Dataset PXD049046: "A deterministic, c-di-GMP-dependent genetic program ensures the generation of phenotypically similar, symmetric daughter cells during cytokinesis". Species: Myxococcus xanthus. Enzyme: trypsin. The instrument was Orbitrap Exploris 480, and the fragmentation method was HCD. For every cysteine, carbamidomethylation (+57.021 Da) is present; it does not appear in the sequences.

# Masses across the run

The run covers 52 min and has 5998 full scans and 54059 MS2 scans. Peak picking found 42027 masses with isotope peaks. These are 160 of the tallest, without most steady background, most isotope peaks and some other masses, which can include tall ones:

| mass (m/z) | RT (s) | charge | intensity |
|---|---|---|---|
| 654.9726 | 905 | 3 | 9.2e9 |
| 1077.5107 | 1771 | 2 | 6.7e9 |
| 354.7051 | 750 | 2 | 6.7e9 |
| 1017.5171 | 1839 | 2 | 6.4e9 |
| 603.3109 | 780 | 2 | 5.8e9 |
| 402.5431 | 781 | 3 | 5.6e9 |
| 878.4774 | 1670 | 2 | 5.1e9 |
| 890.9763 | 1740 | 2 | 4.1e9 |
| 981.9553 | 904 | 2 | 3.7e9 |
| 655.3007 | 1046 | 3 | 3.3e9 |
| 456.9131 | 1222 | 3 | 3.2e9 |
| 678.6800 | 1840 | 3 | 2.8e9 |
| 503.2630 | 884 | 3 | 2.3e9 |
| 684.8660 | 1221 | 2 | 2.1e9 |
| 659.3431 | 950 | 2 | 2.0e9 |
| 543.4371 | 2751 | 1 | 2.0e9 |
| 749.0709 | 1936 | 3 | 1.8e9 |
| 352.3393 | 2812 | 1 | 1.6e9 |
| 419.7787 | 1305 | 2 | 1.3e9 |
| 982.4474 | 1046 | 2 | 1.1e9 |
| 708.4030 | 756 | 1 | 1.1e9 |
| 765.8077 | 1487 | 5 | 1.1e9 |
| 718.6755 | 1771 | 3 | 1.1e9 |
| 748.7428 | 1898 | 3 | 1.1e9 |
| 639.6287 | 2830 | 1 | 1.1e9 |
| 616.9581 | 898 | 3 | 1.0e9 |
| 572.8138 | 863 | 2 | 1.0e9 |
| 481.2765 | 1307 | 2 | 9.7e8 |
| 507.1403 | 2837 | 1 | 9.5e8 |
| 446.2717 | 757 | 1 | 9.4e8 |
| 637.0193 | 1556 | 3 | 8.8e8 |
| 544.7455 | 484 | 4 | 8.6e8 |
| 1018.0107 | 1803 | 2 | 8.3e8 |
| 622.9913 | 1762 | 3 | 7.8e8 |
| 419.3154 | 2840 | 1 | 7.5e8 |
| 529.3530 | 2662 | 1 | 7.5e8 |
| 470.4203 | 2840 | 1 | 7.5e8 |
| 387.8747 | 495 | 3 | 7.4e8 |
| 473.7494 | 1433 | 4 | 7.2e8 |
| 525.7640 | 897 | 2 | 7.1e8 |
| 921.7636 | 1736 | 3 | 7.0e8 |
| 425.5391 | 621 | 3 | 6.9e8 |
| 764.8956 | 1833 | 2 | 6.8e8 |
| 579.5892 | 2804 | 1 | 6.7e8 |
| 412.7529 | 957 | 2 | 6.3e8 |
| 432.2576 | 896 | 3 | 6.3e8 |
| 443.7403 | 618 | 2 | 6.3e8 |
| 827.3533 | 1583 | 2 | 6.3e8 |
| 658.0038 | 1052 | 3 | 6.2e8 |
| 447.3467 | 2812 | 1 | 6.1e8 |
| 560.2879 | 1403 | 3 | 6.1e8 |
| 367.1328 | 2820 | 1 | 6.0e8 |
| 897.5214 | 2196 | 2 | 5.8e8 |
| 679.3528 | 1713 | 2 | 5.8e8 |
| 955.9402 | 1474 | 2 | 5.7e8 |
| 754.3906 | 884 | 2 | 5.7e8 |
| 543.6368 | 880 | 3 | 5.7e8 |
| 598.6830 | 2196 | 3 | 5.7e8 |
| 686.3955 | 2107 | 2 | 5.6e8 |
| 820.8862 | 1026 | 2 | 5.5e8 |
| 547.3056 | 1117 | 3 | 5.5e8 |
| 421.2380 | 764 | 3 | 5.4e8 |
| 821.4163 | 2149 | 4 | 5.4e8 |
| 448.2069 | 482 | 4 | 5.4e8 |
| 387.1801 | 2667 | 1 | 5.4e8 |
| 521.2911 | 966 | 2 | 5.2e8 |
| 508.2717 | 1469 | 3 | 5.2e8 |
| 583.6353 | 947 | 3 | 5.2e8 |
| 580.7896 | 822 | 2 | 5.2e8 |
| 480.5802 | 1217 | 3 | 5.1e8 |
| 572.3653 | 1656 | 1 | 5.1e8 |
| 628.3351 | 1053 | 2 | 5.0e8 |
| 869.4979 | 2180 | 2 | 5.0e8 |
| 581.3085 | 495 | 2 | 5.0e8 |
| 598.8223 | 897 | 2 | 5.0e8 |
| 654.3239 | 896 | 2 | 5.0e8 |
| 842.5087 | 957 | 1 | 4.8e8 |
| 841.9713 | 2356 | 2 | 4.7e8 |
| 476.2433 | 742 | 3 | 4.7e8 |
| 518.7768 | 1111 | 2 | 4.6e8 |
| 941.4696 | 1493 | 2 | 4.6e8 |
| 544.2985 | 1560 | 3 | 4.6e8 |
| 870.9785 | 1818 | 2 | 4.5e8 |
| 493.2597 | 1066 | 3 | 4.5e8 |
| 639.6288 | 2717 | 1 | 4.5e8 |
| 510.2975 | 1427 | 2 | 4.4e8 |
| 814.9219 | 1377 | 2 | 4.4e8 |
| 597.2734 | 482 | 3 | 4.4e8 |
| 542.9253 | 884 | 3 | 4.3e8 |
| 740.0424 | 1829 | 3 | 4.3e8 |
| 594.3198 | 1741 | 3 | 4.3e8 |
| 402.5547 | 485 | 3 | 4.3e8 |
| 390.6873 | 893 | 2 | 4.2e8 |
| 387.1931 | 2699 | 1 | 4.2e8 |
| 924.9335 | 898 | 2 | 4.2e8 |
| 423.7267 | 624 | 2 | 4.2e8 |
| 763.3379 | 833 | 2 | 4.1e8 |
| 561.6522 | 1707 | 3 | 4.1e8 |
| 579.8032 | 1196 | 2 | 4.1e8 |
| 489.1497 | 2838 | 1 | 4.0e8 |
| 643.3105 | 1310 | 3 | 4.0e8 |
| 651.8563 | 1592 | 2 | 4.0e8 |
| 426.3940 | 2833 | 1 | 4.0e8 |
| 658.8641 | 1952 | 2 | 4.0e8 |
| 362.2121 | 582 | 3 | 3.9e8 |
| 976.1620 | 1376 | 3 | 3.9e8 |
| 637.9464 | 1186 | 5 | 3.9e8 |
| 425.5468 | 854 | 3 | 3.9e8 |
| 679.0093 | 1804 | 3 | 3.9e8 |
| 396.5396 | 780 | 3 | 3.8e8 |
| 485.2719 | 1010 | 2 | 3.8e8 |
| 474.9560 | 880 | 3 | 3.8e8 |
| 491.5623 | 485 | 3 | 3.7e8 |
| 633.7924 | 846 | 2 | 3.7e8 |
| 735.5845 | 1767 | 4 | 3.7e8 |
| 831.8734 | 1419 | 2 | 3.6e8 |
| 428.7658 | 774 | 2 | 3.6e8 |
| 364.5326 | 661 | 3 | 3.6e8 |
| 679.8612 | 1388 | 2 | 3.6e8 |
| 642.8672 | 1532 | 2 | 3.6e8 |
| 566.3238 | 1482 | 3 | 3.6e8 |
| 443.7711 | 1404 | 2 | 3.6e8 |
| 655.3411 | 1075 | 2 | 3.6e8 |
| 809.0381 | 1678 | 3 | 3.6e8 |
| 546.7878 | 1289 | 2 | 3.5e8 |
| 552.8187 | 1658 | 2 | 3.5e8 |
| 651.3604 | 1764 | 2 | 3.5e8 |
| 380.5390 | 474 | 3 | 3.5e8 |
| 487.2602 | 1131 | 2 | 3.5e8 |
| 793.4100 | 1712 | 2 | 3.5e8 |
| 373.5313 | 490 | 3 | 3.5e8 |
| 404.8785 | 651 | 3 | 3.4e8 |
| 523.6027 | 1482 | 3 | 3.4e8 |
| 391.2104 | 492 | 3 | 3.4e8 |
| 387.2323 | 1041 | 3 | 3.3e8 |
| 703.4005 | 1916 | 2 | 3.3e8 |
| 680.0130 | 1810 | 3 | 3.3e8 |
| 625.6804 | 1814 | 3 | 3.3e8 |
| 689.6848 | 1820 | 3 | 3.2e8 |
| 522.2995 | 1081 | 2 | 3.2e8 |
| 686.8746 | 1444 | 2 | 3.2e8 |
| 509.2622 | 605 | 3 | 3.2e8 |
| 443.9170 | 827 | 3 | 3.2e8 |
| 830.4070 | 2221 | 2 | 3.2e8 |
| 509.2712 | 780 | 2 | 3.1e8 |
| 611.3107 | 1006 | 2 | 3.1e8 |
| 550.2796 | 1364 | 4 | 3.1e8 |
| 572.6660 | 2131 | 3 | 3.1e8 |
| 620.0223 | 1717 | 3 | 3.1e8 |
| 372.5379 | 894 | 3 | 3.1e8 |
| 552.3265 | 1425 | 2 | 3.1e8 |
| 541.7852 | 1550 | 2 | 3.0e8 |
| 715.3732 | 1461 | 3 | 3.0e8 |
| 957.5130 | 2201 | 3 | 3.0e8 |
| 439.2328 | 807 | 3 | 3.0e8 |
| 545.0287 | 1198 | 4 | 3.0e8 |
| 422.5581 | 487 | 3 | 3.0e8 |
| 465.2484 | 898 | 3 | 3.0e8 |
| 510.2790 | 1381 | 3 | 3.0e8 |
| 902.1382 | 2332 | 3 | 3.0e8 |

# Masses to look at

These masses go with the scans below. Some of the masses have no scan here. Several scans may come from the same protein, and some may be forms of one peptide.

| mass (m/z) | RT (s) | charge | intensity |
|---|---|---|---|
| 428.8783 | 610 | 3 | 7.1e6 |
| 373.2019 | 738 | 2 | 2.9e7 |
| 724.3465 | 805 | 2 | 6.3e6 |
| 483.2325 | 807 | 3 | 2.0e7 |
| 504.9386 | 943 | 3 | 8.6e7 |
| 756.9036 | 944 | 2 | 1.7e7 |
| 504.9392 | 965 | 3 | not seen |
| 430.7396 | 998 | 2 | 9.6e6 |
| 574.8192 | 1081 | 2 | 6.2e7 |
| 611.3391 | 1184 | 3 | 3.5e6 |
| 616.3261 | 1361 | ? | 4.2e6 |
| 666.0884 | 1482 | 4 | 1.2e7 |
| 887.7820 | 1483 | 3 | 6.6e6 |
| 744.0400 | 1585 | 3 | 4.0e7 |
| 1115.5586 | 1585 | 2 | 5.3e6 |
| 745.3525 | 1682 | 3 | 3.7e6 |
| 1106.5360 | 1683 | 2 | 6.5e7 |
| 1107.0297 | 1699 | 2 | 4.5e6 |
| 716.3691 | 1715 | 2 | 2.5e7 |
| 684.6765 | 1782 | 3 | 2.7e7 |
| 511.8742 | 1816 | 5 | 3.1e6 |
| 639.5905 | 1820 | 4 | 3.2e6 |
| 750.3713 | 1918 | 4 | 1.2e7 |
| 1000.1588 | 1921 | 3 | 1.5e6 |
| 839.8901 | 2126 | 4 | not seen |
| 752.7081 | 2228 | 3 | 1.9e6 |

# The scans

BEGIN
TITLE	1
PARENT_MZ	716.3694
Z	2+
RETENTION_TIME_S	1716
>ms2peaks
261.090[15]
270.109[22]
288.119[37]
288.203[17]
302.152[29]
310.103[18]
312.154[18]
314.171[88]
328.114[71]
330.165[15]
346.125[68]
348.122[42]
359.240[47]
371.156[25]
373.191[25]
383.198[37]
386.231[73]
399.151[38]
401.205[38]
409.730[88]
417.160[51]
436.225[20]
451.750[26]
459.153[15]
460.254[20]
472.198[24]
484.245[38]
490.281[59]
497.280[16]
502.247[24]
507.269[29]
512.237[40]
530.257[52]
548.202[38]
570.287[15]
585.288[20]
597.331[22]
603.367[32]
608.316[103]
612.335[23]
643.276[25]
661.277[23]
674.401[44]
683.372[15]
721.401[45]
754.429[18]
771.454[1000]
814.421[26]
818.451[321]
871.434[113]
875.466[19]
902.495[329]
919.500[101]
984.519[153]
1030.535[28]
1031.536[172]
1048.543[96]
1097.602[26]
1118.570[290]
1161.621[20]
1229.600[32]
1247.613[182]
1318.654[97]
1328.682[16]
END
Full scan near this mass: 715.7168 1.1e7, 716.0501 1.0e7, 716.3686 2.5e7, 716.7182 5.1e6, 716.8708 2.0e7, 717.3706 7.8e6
Peak annotations: 288.203 -> y2; 359.240 -> y3; 490.281 -> y4; 603.367 -> y5; 674.401 -> y6; 771.454 -> y7; 386.231 -> y7^2; 902.495 -> y8; 451.750 -> y8^2; 1031.536 -> y9; 1118.570 -> y10; 1247.613 -> y11; 1318.654 -> y12; 314.171 -> b3; 401.205 -> b4; 754.429 -> y7-NH3; 507.269 -> y9-H2O^2; 1229.600 -> y11-H2O; 512.237 -> b5-H2O; 643.276 -> b6-H2O; 261.090 -> int(EM); 270.109 -> int(AES-H2O); 288.119 -> int(AES); 328.114 -> int(ESE-H2O); 346.125 -> int(ESE); 348.122 -> int(SEM); 417.160 -> int(AESE)
Call: IAESEMPALMAIR (prob. 0.99)
Source protein: Adenosylhomocysteinase (ahcY, Q1CY84)
Apparently also in the isolation window: GLMAKPSGEIIETPITANFR (3+), giving 302.152 -> b3; 373.191 -> b4; 608.316 -> y5; 721.401 -> y6; 818.451 -> y7; 871.434 -> b9; 919.500 -> y8; 984.519 -> b10; 1048.543 -> y9; 1097.602 -> b11; 1161.621 -> y10

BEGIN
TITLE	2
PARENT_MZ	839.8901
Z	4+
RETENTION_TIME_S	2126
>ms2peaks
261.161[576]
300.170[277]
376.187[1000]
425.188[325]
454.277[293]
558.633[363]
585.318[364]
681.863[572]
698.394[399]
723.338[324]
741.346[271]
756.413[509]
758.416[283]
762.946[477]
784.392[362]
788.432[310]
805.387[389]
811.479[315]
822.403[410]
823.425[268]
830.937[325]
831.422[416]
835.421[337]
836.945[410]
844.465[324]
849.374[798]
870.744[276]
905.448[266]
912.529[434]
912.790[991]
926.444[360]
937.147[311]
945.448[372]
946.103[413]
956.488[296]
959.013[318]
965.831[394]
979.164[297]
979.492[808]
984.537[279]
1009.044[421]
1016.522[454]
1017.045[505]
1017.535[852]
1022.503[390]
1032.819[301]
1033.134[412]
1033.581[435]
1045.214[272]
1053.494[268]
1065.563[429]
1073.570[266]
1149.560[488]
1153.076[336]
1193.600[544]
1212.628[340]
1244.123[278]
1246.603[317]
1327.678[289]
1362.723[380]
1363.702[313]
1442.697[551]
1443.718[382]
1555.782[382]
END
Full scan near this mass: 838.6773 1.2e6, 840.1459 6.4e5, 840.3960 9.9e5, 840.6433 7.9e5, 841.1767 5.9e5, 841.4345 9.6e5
Peak annotations: 454.277 -> y4; 585.318 -> y5; 698.394 -> y6; 811.479 -> y7; 912.529 -> y8; 1212.628 -> y12; 1327.678 -> y13; 1442.697 -> y14; 1555.782 -> y15; 926.444 -> y27^3; 945.448 -> y28^3; 1032.819 -> y30^3; 261.161 -> b2; 376.187 -> b3; 805.387 -> b8
Call: IFDFGPAGSDHEGPNM(ox)ILDDGGDATLLMHLGK (prob. 0.90)
Source protein: Adenosylhomocysteinase (ahcY, Q1CY84)

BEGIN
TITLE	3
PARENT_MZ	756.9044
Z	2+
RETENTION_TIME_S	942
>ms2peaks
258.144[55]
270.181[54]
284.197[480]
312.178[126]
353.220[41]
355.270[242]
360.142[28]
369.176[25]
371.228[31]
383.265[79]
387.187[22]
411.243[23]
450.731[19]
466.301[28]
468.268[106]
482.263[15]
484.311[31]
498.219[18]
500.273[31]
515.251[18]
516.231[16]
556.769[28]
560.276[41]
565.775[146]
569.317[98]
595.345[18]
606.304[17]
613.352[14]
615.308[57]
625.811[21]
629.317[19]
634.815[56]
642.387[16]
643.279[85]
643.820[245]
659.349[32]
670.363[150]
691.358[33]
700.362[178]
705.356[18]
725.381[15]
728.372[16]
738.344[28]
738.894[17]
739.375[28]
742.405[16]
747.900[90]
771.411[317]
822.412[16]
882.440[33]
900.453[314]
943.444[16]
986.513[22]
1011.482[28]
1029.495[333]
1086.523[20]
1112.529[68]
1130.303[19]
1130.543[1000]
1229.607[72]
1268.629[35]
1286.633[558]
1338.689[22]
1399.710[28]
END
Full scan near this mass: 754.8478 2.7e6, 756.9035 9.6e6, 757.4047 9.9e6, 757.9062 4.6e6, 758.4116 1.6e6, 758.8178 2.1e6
Peak annotations: 312.178 -> y2; 411.243 -> y3; 468.268 -> y4; 569.317 -> y5; 670.363 -> y6; 771.411 -> y7; 900.453 -> y8; 450.731 -> y8^2; 1029.495 -> y9; 515.251 -> y9^2; 1130.543 -> y10; 565.775 -> y10^2; 1229.607 -> y11; 615.308 -> y11^2; 1286.633 -> y12; 643.820 -> y12^2; 1399.710 -> y13; 700.362 -> y13^2; 284.197 -> b3; 383.265 -> b4; 484.311 -> b5; 613.352 -> b6; 742.405 -> b7; 1338.689 -> b13; 882.440 -> y8-H2O; 1011.482 -> y9-H2O; 1112.529 -> y10-H2O; 556.769 -> y10-H2O^2; 606.304 -> y11-H2O^2; 1268.629 -> y12-H2O; 634.815 -> y12-H2O^2; 691.358 -> y13-H2O^2; 466.301 -> b5-H2O; 595.345 -> b6-H2O; 355.270 -> a4; 747.900 -> p-H2O^2; 258.144 -> int(GVT); 270.181 -> int(LGV); 360.142 -> int(TEE); 371.228 -> int(LGVT); 387.187 -> int(GVTE)
Call: ILGVTEETTTGVHR (prob. 0.99)
Source protein: Adenosylhomocysteinase (ahcY, Q1CY84)

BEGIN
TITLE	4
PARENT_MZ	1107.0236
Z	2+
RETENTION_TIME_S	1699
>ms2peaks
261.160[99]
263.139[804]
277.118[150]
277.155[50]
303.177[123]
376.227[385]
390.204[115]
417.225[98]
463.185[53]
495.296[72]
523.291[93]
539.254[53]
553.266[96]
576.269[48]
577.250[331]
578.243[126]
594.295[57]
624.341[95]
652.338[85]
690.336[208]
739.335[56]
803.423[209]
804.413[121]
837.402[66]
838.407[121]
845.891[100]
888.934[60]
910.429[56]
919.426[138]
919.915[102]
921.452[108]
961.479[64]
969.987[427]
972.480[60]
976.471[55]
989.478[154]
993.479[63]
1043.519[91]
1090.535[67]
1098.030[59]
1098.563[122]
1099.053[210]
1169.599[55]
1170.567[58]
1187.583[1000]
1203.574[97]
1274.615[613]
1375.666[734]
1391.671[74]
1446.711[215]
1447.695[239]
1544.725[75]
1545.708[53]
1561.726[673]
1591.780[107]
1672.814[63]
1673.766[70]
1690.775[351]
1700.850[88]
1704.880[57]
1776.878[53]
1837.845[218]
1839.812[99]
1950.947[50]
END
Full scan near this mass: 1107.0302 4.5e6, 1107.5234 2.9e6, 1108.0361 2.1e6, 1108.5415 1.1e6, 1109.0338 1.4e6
Peak annotations: 303.177 -> y2; 417.225 -> y3; 577.250 -> y4; 690.336 -> y5; 803.423 -> y6; 989.478 -> y8; 1090.535 -> y9; 1187.583 -> y10; 594.295 -> y10^2; 1274.615 -> y11; 1375.666 -> y12; 1446.711 -> y13; 1561.726 -> y14; 1690.775 -> y15; 845.891 -> y15^2; 1837.845 -> y16; 919.426 -> y16^2; 1950.947 -> y17; 263.139 -> b2; 376.227 -> b3; 523.291 -> b4; 652.338 -> b5; 838.407 -> b7; 1170.567 -> y10-NH3; 1544.725 -> y14-NH3; 1673.766 -> y15-NH3; 910.429 -> y16-H2O^2; 921.452 -> b8-H2O; 495.296 -> a4; 624.341 -> a5; 1098.030 -> p-H2O^2; 261.160 -> int(IF); 277.118 -> int(FE); 277.155 -> int(YI); 390.204 -> int(IFE); 463.185 -> int(FEN(deam)A); 553.266 -> int(YIFE)
Call: VYIFEN(deam)ATSPTGELLCNQR (prob. 0.85)
Source protein: GAF domain protein (MXAN_2370, Q1D9T3)

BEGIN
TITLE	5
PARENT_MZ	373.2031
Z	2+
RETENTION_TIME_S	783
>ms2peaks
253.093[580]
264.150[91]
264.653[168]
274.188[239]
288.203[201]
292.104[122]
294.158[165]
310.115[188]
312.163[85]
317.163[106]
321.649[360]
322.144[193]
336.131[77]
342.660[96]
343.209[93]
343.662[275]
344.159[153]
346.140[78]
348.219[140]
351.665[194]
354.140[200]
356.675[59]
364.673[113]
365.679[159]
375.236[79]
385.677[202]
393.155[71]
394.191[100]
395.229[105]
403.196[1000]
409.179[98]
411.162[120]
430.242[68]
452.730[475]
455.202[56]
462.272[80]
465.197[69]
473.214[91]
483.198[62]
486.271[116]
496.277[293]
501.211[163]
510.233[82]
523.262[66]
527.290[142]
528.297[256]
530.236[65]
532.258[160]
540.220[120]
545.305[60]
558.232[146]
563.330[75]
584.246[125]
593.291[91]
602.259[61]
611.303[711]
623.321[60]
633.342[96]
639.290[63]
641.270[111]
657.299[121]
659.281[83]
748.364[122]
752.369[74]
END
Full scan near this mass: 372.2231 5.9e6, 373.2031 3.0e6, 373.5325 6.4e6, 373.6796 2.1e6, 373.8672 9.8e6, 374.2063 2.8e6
Peak annotations: none
Call: no peptide assigned

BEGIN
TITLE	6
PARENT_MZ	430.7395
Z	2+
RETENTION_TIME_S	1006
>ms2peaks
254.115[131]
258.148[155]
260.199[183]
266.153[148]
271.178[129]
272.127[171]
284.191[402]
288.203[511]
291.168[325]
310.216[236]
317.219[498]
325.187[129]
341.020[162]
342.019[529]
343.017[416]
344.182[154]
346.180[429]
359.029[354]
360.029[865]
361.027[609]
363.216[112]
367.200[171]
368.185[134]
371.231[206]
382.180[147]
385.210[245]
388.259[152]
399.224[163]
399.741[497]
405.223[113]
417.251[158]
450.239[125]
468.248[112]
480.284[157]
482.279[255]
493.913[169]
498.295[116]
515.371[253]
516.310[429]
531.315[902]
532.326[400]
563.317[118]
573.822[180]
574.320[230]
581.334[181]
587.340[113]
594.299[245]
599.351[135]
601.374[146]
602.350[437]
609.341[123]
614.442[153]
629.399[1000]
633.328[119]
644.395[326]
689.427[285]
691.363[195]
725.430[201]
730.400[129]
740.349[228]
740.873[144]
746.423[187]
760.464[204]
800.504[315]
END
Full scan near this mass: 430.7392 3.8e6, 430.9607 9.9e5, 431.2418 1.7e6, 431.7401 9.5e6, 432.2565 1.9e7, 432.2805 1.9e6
Peak annotations: 260.199 -> y2; 317.219 -> y3; 531.315 -> y5; 644.395 -> y6
Call: ESLVDGIK (prob. 0.50)
Source protein: Adenosylhomocysteinase (ahcY, Q1CY84), if the peptide is right

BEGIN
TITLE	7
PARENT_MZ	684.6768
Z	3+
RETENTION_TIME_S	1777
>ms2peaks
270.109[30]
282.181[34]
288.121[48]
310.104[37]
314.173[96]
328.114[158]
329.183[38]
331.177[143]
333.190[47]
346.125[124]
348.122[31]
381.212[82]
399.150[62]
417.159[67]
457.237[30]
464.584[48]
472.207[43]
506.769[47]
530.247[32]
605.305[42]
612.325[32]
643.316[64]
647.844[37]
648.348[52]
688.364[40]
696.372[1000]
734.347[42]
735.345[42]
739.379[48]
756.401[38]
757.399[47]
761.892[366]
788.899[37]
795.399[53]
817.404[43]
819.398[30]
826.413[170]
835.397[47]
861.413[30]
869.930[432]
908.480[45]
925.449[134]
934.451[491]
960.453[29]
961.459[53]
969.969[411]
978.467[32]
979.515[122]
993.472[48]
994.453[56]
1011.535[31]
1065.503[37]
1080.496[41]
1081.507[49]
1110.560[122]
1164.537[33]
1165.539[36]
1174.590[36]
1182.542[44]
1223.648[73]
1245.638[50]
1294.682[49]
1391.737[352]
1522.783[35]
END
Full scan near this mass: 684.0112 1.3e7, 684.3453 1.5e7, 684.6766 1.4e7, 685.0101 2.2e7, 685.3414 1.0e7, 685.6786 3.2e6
Compared with scan 1, the neutral mass is about 620.28 Da heavier. Recurring here: scan 1's b3. Shifted by that mass: scan 1's y2 to 908.480 (y7 here), y3 to 979.515 (y8 here), y4 to 1110.560 (y9 here), y5 to 1223.648 (y10 here), y6 to 1294.682 (y11 here).
Peak annotations: 381.212 -> y3; 795.399 -> y6; 908.480 -> y7; 979.515 -> y8; 1110.560 -> y9; 1223.648 -> y10; 612.325 -> y10^2; 1294.682 -> y11; 647.844 -> y11^2; 1391.737 -> y12; 696.372 -> y12^2; 1522.783 -> y13; 761.892 -> y13^2; 826.413 -> y14^2; 869.930 -> y15^2; 934.451 -> y16^2; 969.969 -> y17^2; 314.173 -> b3; 530.247 -> b5; 817.404 -> y14-H2O^2; 861.413 -> y15-NH3^2; 925.449 -> y16-H2O^2; 961.459 -> y17-NH3^2; 270.109 -> int(AES-H2O); 282.181 -> int(PAL); 288.121 -> int(AES); 328.114 -> int(ESE-H2O); 346.125 -> int(ESE); 348.122 -> int(SEM); 417.159 -> int(AESE); 648.348 -> y11^2 M+1
Call: IAESEMPALMAIREEYAK (prob. 0.99)
Source protein: Adenosylhomocysteinase (ahcY, Q1CY84)

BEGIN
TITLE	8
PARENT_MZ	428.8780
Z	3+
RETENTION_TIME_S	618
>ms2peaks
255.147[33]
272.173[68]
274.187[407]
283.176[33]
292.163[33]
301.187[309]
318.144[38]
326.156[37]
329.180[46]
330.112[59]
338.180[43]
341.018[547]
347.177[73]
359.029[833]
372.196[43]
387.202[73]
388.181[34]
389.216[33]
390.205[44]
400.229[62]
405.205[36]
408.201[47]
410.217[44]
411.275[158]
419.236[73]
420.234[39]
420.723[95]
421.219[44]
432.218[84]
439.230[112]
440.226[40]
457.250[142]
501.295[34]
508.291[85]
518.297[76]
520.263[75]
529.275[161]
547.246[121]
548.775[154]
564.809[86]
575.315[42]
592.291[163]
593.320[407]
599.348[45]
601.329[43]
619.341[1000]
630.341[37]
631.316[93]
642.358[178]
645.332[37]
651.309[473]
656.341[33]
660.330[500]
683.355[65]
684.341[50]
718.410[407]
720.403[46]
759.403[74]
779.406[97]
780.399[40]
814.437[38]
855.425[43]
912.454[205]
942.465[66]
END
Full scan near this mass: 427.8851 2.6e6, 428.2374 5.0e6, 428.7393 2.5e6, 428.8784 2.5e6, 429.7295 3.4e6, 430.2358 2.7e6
Peak annotations: 338.180 -> y2; 439.230 -> y3; 651.309 -> y5; 326.156 -> y5^2; 779.406 -> y6; 390.205 -> y6^2; 942.465 -> y7; 520.263 -> y8^2; 347.177 -> y8^3; 548.775 -> y9^2; 592.291 -> y10^2; 421.219 -> y3-H2O; 547.246 -> b10-NH3^2
Call: TSGPYKPDTYR (prob. 0.99)
Source protein: Adenosylhomocysteinase (ahcY, Q1CY84)

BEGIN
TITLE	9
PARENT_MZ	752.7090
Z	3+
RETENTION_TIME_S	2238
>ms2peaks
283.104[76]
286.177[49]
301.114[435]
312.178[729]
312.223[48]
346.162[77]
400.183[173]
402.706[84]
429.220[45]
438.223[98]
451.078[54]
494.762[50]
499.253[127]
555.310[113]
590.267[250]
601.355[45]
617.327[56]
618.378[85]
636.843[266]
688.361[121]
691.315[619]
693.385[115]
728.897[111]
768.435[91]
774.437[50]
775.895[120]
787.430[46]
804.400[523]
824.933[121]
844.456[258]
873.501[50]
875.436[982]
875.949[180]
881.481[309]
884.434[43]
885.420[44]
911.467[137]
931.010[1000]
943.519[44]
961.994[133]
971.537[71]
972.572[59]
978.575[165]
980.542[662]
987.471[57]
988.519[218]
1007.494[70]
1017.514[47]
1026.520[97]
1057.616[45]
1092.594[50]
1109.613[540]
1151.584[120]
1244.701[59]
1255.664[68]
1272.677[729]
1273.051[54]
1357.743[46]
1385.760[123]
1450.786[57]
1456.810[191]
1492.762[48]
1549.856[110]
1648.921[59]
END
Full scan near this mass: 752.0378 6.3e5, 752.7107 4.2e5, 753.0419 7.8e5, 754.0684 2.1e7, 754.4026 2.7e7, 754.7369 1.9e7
Peak annotations: 617.327 -> y5; 688.361 -> y6; 787.430 -> y7; 844.456 -> y8; 943.519 -> y9; 775.895 -> y15^2; 875.949 -> y17^2; 911.467 -> y18^2; 961.994 -> y19^2; 1026.520 -> y20^2; 1017.514 -> y20-H2O^2
Call: GFETATVSEALGQVGVALDVDR + a sodium ion in place of a proton (+21.982 Da) (site open) (prob. 0.40)
Source protein: GAF domain protein (MXAN_2370, Q1D9T3), if the peptide is right

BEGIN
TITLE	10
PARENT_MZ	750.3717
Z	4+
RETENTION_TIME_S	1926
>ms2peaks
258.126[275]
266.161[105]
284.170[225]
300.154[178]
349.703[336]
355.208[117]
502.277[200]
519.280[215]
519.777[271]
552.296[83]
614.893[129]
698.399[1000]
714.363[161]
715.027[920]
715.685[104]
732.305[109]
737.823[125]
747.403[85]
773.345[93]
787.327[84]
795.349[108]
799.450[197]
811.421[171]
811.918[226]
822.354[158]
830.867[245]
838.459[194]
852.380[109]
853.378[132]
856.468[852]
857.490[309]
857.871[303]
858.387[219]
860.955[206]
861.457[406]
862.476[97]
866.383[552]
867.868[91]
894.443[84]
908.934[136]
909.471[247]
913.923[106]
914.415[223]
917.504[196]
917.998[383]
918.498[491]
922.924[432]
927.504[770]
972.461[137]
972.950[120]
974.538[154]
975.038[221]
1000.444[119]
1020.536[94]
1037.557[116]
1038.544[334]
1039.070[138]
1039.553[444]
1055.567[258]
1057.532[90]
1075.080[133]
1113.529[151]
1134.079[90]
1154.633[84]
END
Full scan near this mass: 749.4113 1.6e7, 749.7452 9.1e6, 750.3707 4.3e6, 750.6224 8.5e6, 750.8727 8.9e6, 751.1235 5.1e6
Peak annotations: 284.170 -> y2; 355.208 -> y3; 502.277 -> y4; 698.399 -> y6; 349.703 -> y6^2; 799.450 -> y7; 856.468 -> y8; 927.504 -> y9; 1055.567 -> y10; 1154.633 -> y11; 1134.079 -> y22^2; 258.126 -> b2; 732.305 -> b6; 795.349 -> b14^2; 830.867 -> b15^2; 866.383 -> b16^2; 922.924 -> b17^2; 972.461 -> b18^2; 266.161 -> y2-H2O; 838.459 -> y8-H2O; 1037.557 -> y10-H2O; 1038.544 -> y10-NH3; 519.280 -> y10-H2O^2; 519.777 -> y10-NH3^2; 822.354 -> b15-NH3^2; 857.871 -> b16-NH3^2; 913.923 -> b17-H2O^2; 914.415 -> b17-NH3^2; 552.296 -> int(PVFAH)
Call: WASCNIFSTQDHAAAALVQAGTPVFAHK (prob. 0.99)
Source protein: Adenosylhomocysteinase (ahcY, Q1CY84)

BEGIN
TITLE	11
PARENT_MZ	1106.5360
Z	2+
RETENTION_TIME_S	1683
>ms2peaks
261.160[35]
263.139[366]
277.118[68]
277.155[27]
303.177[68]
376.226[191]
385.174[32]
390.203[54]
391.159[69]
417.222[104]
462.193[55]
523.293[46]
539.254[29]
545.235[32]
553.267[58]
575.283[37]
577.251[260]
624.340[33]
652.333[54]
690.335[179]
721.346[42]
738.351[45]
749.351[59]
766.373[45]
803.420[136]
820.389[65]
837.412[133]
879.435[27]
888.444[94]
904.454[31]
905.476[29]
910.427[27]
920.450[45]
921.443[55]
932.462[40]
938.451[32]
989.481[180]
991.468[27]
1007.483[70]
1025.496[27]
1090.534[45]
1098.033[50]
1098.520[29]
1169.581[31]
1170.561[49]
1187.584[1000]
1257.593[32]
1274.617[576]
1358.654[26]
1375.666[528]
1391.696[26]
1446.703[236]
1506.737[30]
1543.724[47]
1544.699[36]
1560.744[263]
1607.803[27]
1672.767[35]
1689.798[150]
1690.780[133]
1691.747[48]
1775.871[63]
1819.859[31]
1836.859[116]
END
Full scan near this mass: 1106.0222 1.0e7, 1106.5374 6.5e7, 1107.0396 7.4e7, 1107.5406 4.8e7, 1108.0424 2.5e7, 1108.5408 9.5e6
Relative to scan 4, the neutral mass is about 0.98 Da lighter. Recurring here: scan 4's y5, y6, y8, y9, y10, y11, y12 and y13. Moved by the same mass: scan 4's y14 to 1560.744, y15 to 1689.798, y16 to 1836.859.
Peak annotations: 303.177 -> y2; 417.222 -> y3; 577.251 -> y4; 690.335 -> y5; 803.420 -> y6; 932.462 -> y7; 989.481 -> y8; 1090.534 -> y9; 1187.584 -> y10; 1274.617 -> y11; 1375.666 -> y12; 1446.703 -> y13; 1560.744 -> y14; 1689.798 -> y15; 1836.859 -> y16; 263.139 -> b2; 376.226 -> b3; 523.293 -> b4; 652.333 -> b5; 766.373 -> b6; 837.412 -> b7; 1025.496 -> b9; 1169.581 -> y10-H2O; 1170.561 -> y10-NH3; 1257.593 -> y11-NH3; 1543.724 -> y14-NH3; 1672.767 -> y15-NH3; 910.427 -> y16-NH3^2; 749.351 -> b6-NH3; 820.389 -> b7-NH3; 920.450 -> b8-H2O; 921.443 -> b8-NH3; 1007.483 -> b9-H2O; 624.340 -> a5; 1098.033 -> p-NH3^2; 261.160 -> int(IF); 277.118 -> int(FE); 277.155 -> int(YI); 385.174 -> int(PTGE); 390.203 -> int(IFE); 391.159 -> int(FEN); 553.267 -> int(YIFE)
Call: VYIFENATSPTGELLCNQR (prob. 0.99)
Source protein: GAF domain protein (MXAN_2370, Q1D9T3)

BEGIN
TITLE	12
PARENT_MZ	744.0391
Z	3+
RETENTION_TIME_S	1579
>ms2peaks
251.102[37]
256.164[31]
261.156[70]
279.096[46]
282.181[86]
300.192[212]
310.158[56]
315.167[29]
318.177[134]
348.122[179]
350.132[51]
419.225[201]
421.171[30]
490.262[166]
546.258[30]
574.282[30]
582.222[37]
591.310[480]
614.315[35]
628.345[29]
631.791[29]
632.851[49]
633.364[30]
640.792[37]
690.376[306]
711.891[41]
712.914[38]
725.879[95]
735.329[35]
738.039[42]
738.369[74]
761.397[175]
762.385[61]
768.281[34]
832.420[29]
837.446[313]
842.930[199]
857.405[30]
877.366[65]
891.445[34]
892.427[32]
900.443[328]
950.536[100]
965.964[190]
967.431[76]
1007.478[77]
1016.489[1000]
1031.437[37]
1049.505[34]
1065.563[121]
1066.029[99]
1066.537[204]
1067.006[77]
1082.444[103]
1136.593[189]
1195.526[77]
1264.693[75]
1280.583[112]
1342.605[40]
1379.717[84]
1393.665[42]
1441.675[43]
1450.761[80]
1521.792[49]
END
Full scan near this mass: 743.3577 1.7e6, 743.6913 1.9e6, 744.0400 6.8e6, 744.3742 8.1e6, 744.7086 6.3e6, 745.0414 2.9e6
Peak annotations: 261.156 -> y2; 318.177 -> y3; 419.225 -> y4; 490.262 -> y5; 591.310 -> y6; 690.376 -> y7; 837.446 -> y8; 950.536 -> y9; 1065.563 -> y10; 1136.593 -> y11; 1264.693 -> y12; 632.851 -> y12^2; 1379.717 -> y13; 1450.761 -> y14; 725.879 -> y14^2; 1521.792 -> y15; 761.397 -> y15^2; 842.930 -> y16^2; 900.443 -> y17^2; 965.964 -> y18^2; 1016.489 -> y19^2; 1066.029 -> y20^2; 300.192 -> b3; 546.258 -> b5; 1280.583 -> b12; 640.792 -> b12^2; 1393.665 -> b13; 574.282 -> y6-NH3; 891.445 -> y17-H2O^2; 1007.478 -> y19-H2O^2; 282.181 -> b3-H2O; 631.791 -> b12-H2O^2; 738.039 -> p-H2O^3; 738.369 -> p-NH3^3; 251.102 -> int(DY-CO); 279.096 -> int(DY); 315.167 -> int(ADK); 348.122 -> int(TMD); 350.132 -> int(DYA); 421.171 -> int(DYAA); 1066.537 -> y20^2 M+1
Call: VVTMDYAADKADIFVTATGNK (prob. 0.99)
Source protein: Adenosylhomocysteinase (ahcY, Q1CY84)

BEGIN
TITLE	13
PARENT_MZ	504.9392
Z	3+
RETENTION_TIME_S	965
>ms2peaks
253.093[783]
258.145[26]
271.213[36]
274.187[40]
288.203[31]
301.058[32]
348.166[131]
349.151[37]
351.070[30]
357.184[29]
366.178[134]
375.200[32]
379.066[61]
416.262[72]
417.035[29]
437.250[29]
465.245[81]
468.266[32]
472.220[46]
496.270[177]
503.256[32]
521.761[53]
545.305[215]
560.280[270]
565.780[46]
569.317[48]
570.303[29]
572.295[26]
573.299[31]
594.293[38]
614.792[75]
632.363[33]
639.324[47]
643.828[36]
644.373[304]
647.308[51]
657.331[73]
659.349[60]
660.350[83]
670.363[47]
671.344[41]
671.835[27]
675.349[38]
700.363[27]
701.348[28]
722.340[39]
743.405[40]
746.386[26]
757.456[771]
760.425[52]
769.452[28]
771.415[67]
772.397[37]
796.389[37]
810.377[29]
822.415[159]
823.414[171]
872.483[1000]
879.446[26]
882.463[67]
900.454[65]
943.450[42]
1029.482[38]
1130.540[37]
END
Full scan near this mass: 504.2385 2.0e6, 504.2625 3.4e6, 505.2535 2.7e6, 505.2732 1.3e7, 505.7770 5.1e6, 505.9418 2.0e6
Same neutral mass as scan 3, in a different charge state and at about the same time. Recurring here: scan 3's y6, y7, y8, y9, y10, y10^2, y12^2 and y13^2.
Peak annotations: 468.266 -> y4; 569.317 -> y5; 670.363 -> y6; 771.415 -> y7; 900.454 -> y8; 1029.482 -> y9; 1130.540 -> y10; 565.780 -> y10^2; 643.828 -> y12^2; 700.363 -> y13^2
Call: ILGVTEETTTGVHR (prob. 0.90)
Source protein: Adenosylhomocysteinase (ahcY, Q1CY84)
Apparently also in the isolation window: HDLVEQLR (2+), giving 253.093 -> b2; 288.203 -> y2; 366.178 -> b3; 416.262 -> y3; 465.245 -> b4; 545.305 -> y4; 594.293 -> b5; 644.373 -> y5; 757.456 -> y6; 872.483 -> y7

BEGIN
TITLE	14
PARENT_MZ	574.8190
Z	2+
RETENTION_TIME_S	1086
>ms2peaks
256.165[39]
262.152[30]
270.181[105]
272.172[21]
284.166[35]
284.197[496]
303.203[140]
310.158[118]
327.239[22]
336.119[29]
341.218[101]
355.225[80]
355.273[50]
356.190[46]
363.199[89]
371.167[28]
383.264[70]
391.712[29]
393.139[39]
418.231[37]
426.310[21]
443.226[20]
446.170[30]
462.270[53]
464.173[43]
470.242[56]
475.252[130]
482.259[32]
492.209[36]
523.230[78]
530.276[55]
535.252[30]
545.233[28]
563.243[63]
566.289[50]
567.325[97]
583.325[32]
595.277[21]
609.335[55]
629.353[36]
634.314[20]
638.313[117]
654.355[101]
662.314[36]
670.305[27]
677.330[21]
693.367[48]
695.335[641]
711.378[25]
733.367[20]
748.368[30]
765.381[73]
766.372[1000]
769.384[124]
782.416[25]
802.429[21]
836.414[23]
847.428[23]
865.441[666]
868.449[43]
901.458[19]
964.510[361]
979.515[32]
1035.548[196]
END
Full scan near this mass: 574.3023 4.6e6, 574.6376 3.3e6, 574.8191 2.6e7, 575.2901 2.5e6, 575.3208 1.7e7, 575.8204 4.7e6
Peak annotations: 303.203 -> y3; 418.231 -> y4; 475.252 -> y5; 638.313 -> y6; 695.335 -> y7; 766.372 -> y8; 865.441 -> y9; 964.510 -> y10; 1035.548 -> y11; 284.197 -> b3; 383.264 -> b4; 677.330 -> y7-H2O; 748.368 -> y8-H2O; 847.428 -> y9-H2O; 355.273 -> a4; 270.181 -> int(AVV); 336.119 -> int(YGD); 341.218 -> int(AVVA); 393.139 -> int(GYGD)
Call: IAVVAGYGDVGK (prob. 0.99)
Source protein: Adenosylhomocysteinase (ahcY, Q1CY84)
Apparently also in the isolation window: NQQVIQAAVDSPPTPR (3+), giving 272.172 -> y2; 371.167 -> b3; 567.325 -> y5; 654.355 -> y6; 711.378 -> b6; 769.384 -> y7; 782.416 -> b7; 868.449 -> y8

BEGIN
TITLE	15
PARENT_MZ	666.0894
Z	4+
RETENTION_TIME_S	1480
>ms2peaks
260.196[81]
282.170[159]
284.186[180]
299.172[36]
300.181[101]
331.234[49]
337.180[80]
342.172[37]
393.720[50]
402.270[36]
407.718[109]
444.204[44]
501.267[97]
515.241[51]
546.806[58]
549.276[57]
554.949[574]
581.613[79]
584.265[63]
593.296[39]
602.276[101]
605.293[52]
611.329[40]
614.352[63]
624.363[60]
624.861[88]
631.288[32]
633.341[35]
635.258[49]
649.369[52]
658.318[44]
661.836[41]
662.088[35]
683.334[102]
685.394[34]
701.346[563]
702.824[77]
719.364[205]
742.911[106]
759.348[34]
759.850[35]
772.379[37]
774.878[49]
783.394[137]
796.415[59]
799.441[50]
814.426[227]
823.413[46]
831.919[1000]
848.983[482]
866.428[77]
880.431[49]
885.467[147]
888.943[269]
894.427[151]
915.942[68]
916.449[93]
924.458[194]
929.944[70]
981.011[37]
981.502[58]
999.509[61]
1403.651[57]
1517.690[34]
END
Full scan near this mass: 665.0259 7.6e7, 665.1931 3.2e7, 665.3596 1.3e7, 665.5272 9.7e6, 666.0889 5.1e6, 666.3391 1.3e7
Peak annotations: 260.196 -> y2; 331.234 -> y3; 402.270 -> y4; 546.806 -> y9^2; 611.329 -> y10^2; 719.364 -> y12^2; 783.394 -> y13^2; 831.919 -> y14^2; 554.949 -> y14^3; 888.943 -> y15^2; 924.458 -> y16^2; 444.204 -> b4; 515.241 -> b5; 602.276 -> b6; 701.346 -> b7; 814.426 -> b8; 407.718 -> b8^2; 885.467 -> b9; 999.509 -> b10; 774.878 -> y13-NH3^2; 823.413 -> y14-NH3^2; 880.431 -> y15-NH3^2; 915.942 -> y16-NH3^2; 584.265 -> b6-H2O; 683.334 -> b7-H2O; 342.172 -> b7-H2O^2; 796.415 -> b8-H2O; 981.502 -> b10-H2O; 661.836 -> p-NH3^4; 299.172 -> int(LAN); 662.088 -> p-NH3^4 M+1; 916.449 -> y16-NH3^2 M+1
Call: AEKDASVLANPQSEEERELYAAIK (prob. 0.99)
Source protein: Adenosylhomocysteinase (ahcY, Q1CY84)

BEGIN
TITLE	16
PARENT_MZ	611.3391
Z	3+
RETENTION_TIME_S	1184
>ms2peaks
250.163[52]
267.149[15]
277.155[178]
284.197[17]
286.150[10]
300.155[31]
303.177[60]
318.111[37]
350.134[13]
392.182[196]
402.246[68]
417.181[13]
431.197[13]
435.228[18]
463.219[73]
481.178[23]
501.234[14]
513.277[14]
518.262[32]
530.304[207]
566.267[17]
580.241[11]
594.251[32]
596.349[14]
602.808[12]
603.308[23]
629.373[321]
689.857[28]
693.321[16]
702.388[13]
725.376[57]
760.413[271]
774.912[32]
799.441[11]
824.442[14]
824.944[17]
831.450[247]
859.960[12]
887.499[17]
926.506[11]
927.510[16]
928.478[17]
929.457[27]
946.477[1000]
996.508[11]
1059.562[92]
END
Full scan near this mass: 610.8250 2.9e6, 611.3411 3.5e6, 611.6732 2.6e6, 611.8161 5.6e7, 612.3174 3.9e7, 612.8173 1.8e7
Peak annotations: 702.388 -> y7; 887.499 -> y9; 689.857 -> y14^2; 725.376 -> y15^2; 774.912 -> y16^2; 824.442 -> y17^2; 859.960 -> y18^2; 284.197 -> b3; 824.944 -> y17^2 M+1
Call: IAVVAGYGDVGKGSAQALR (prob. 0.90)
Source protein: Adenosylhomocysteinase (ahcY, Q1CY84)
Apparently also in the isolation window: YLDAMVQVQR (2+), giving 277.155 -> b2; 303.177 -> y2; 392.182 -> b3; 402.246 -> y3; 463.219 -> b4; 530.304 -> y4; 629.373 -> y5; 760.413 -> y6; 831.450 -> y7; 946.477 -> y8; 1059.562 -> y9

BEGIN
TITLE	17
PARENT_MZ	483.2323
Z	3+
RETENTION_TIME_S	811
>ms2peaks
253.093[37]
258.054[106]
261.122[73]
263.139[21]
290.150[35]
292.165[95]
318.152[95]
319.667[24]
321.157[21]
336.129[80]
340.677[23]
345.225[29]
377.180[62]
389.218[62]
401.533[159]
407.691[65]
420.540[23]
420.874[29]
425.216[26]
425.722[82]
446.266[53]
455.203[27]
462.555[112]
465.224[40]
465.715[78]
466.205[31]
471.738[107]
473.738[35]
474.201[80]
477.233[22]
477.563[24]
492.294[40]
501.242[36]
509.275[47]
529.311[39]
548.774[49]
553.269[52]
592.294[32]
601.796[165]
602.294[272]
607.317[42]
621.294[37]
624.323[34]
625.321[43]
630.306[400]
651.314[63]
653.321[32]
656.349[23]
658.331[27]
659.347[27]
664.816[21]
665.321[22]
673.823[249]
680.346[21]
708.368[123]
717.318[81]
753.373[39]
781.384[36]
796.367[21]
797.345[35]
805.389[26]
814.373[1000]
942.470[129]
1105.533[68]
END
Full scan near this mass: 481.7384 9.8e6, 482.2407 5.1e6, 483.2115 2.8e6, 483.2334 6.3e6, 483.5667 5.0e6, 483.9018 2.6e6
Relative to scan 8, this peptide measures about 163.06 Da heavier. Moved by the same mass, divided by the ion's charge: that scan's y2 to 501.242 (y3 here), y3 to 602.294 (y4 here), y5 to 814.373 (y6 here), y5^2 to 407.691 (y6^2 here), y6 to 942.470 (y7 here).
Peak annotations: 501.242 -> y3; 602.294 -> y4; 717.318 -> y5; 814.373 -> y6; 407.691 -> y6^2; 942.470 -> y7; 471.738 -> y7^2; 1105.533 -> y8; 553.269 -> y8^2; 601.796 -> y9^2; 401.533 -> y9^3; 630.306 -> y10^2; 420.540 -> y10^3; 673.823 -> y11^2; 321.157 -> y2-NH3; 796.367 -> y6-H2O; 797.345 -> y6-NH3; 621.294 -> y10-H2O^2; 664.816 -> y11-H2O^2; 465.224 -> b9-H2O^2; 465.715 -> b9-NH3^2; 477.233 -> p-H2O^3; 477.563 -> p-NH3^3; 261.122 -> int(PY); 292.165 -> int(YK); 389.218 -> int(PYK); 420.874 -> y10^3 M+1; 665.321 -> y11-H2O^2 M+1
Call: TSGPYKPDTYRY (prob. 0.99)
Source protein: Adenosylhomocysteinase (ahcY, Q1CY84)

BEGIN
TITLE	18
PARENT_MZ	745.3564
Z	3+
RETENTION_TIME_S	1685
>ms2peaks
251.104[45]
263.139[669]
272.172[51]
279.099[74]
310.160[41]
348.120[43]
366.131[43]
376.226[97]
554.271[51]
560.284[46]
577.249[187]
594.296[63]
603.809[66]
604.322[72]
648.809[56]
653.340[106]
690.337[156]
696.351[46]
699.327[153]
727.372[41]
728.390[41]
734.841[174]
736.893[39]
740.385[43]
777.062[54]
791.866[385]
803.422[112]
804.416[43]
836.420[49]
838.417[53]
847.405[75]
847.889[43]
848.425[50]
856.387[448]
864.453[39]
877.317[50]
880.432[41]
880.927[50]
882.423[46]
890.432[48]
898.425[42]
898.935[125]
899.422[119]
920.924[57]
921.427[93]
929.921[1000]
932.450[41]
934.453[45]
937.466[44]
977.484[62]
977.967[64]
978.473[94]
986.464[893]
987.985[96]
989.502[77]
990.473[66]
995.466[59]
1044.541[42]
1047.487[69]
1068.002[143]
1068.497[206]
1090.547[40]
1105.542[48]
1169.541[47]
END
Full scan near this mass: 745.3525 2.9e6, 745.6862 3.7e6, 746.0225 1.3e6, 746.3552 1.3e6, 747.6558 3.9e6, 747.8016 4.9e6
Peak annotations: none
Call: not identified

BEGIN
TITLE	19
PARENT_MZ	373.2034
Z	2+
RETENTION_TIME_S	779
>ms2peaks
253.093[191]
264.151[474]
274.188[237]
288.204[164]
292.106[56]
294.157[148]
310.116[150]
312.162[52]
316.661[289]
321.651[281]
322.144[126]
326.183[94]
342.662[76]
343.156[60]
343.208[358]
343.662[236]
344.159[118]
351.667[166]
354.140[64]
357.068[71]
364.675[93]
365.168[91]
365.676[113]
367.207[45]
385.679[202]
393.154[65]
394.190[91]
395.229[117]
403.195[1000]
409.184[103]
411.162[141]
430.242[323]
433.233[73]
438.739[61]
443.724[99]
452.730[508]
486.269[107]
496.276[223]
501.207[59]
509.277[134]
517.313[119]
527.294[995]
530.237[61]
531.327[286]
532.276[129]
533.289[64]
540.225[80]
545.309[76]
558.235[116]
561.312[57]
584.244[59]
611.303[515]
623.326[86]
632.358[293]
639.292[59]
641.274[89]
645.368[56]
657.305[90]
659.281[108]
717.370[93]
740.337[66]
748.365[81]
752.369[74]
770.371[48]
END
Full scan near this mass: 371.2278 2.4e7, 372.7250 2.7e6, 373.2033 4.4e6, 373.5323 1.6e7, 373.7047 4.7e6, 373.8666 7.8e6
Peak annotations: 343.208 -> y3; 430.242 -> y4; 527.294 -> y5; 264.151 -> y5^2; 403.195 -> b4; 326.183 -> y3-NH3
Call: AFPSPAR (prob. 0.30)
Source protein: GAF domain protein (MXAN_2370, Q1D9T3), if the peptide is right

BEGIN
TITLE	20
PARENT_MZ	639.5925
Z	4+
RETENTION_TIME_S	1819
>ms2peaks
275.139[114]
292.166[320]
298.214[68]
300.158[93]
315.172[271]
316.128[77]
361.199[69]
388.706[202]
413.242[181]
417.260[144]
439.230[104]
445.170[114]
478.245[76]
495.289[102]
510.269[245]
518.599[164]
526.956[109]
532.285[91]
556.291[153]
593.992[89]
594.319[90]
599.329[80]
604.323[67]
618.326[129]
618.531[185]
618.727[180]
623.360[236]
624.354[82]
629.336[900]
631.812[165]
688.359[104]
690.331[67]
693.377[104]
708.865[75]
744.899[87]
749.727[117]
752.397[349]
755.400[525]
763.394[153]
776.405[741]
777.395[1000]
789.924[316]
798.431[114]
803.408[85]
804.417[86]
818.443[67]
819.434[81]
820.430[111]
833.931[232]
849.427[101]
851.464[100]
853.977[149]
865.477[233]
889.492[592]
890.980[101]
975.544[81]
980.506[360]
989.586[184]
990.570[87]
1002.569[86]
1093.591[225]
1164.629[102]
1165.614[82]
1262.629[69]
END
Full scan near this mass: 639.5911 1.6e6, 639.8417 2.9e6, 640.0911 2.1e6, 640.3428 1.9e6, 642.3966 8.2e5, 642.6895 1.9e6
Peak annotations: 417.260 -> y3; 532.285 -> y4; 629.336 -> y5; 315.172 -> y5^2; 776.405 -> y6; 388.706 -> y6^2; 889.492 -> y7; 1002.569 -> y8; 789.924 -> y13^2; 526.956 -> y13^3; 853.977 -> y14^2; 693.377 -> y17^3; 755.400 -> y18^3; 292.166 -> b2; 478.245 -> b3; 849.427 -> b6; 708.865 -> b11^2; 777.395 -> b12^2; 518.599 -> b12^3; 833.931 -> b13^2; 556.291 -> b13^3; 593.992 -> b14^3; 275.139 -> b2-NH3; 316.128 -> int(WE); 445.170 -> int(WEE)
Call: YKWEEIKPQVDHIIFPDNKR (prob. 0.99)
Source protein: Adenosylhomocysteinase (ahcY, Q1CY84)
Apparently also in the isolation window: LALDLEIATYR (2+), giving 298.214 -> b3; 413.242 -> b4; 439.230 -> y3; 510.269 -> y4; 752.397 -> y6; 865.477 -> y7; 980.506 -> y8; 1093.591 -> y9; 1164.629 -> y10

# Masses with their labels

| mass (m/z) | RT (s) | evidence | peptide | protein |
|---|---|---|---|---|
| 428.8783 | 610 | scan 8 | TSGPYKPDTYR | ahcY |
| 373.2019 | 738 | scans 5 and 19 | AFPSPAR (only a guess) | GAF domain protein (Q1D9T3), if the peptide is right |
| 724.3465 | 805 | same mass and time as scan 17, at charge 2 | TSGPYKPDTYRY | ahcY |
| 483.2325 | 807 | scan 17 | TSGPYKPDTYRY | ahcY |
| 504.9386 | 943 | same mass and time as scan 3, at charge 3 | ILGVTEETTTGVHR | ahcY |
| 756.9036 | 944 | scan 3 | ILGVTEETTTGVHR | ahcY |
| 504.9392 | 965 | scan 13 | ILGVTEETTTGVHR | ahcY |
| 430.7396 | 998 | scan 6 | ESLVDGIK (uncertain) | ahcY, if the peptide is right |
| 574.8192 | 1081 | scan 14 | IAVVAGYGDVGK | ahcY |
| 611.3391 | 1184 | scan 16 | IAVVAGYGDVGKGSAQALR | ahcY |
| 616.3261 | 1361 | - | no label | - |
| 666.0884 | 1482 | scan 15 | AEKDASVLANPQSEEERELYAAIK | ahcY |
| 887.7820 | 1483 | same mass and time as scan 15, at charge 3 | AEKDASVLANPQSEEERELYAAIK | ahcY |
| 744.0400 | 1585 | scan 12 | VVTMDYAADKADIFVTATGNK | ahcY |
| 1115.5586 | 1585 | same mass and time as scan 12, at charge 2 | VVTMDYAADKADIFVTATGNK | ahcY |
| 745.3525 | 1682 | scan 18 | no label | - |
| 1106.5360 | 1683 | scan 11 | VYIFENATSPTGELLCNQR | GAF domain protein (Q1D9T3) |
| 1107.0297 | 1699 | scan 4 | VYIFEN(deam)ATSPTGELLCNQR | GAF domain protein (Q1D9T3) |
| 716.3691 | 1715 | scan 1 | IAESEMPALMAIR | ahcY |
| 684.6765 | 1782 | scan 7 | IAESEMPALMAIREEYAK | ahcY |
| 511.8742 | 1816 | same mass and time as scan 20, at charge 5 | YKWEEIKPQVDHIIFPDNKR | ahcY |
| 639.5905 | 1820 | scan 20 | YKWEEIKPQVDHIIFPDNKR | ahcY |
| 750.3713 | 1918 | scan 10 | WASCNIFSTQDHAAAALVQAGTPVFAHK | ahcY |
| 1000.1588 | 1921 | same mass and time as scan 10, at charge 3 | WASCNIFSTQDHAAAALVQAGTPVFAHK | ahcY |
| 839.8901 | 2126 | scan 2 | IFDFGPAGSDHEGPNM(ox)ILDDGGDATLLMHLGK | ahcY |
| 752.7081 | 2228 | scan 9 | GFETATVSEALGQVGVALDVDR with a sodium ion in place of a proton (+21.982 Da) (unlocalised) (only a guess) | GAF domain protein (Q1D9T3), if the peptide is right |

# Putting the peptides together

- Scans 1, 2, 3, 7, 8, 10, 12, 13, 14, 15, 16, 17 and 20: 12 peptides of Adenosylhomocysteinase (ahcY, Q1CY84). These scans cover residues 29-46, 81-108, 122-153, 155-178, 195-208, 260-278, 304-324, 359-378 and 465-476 of its 476 residues. Scan 6 may belong here too.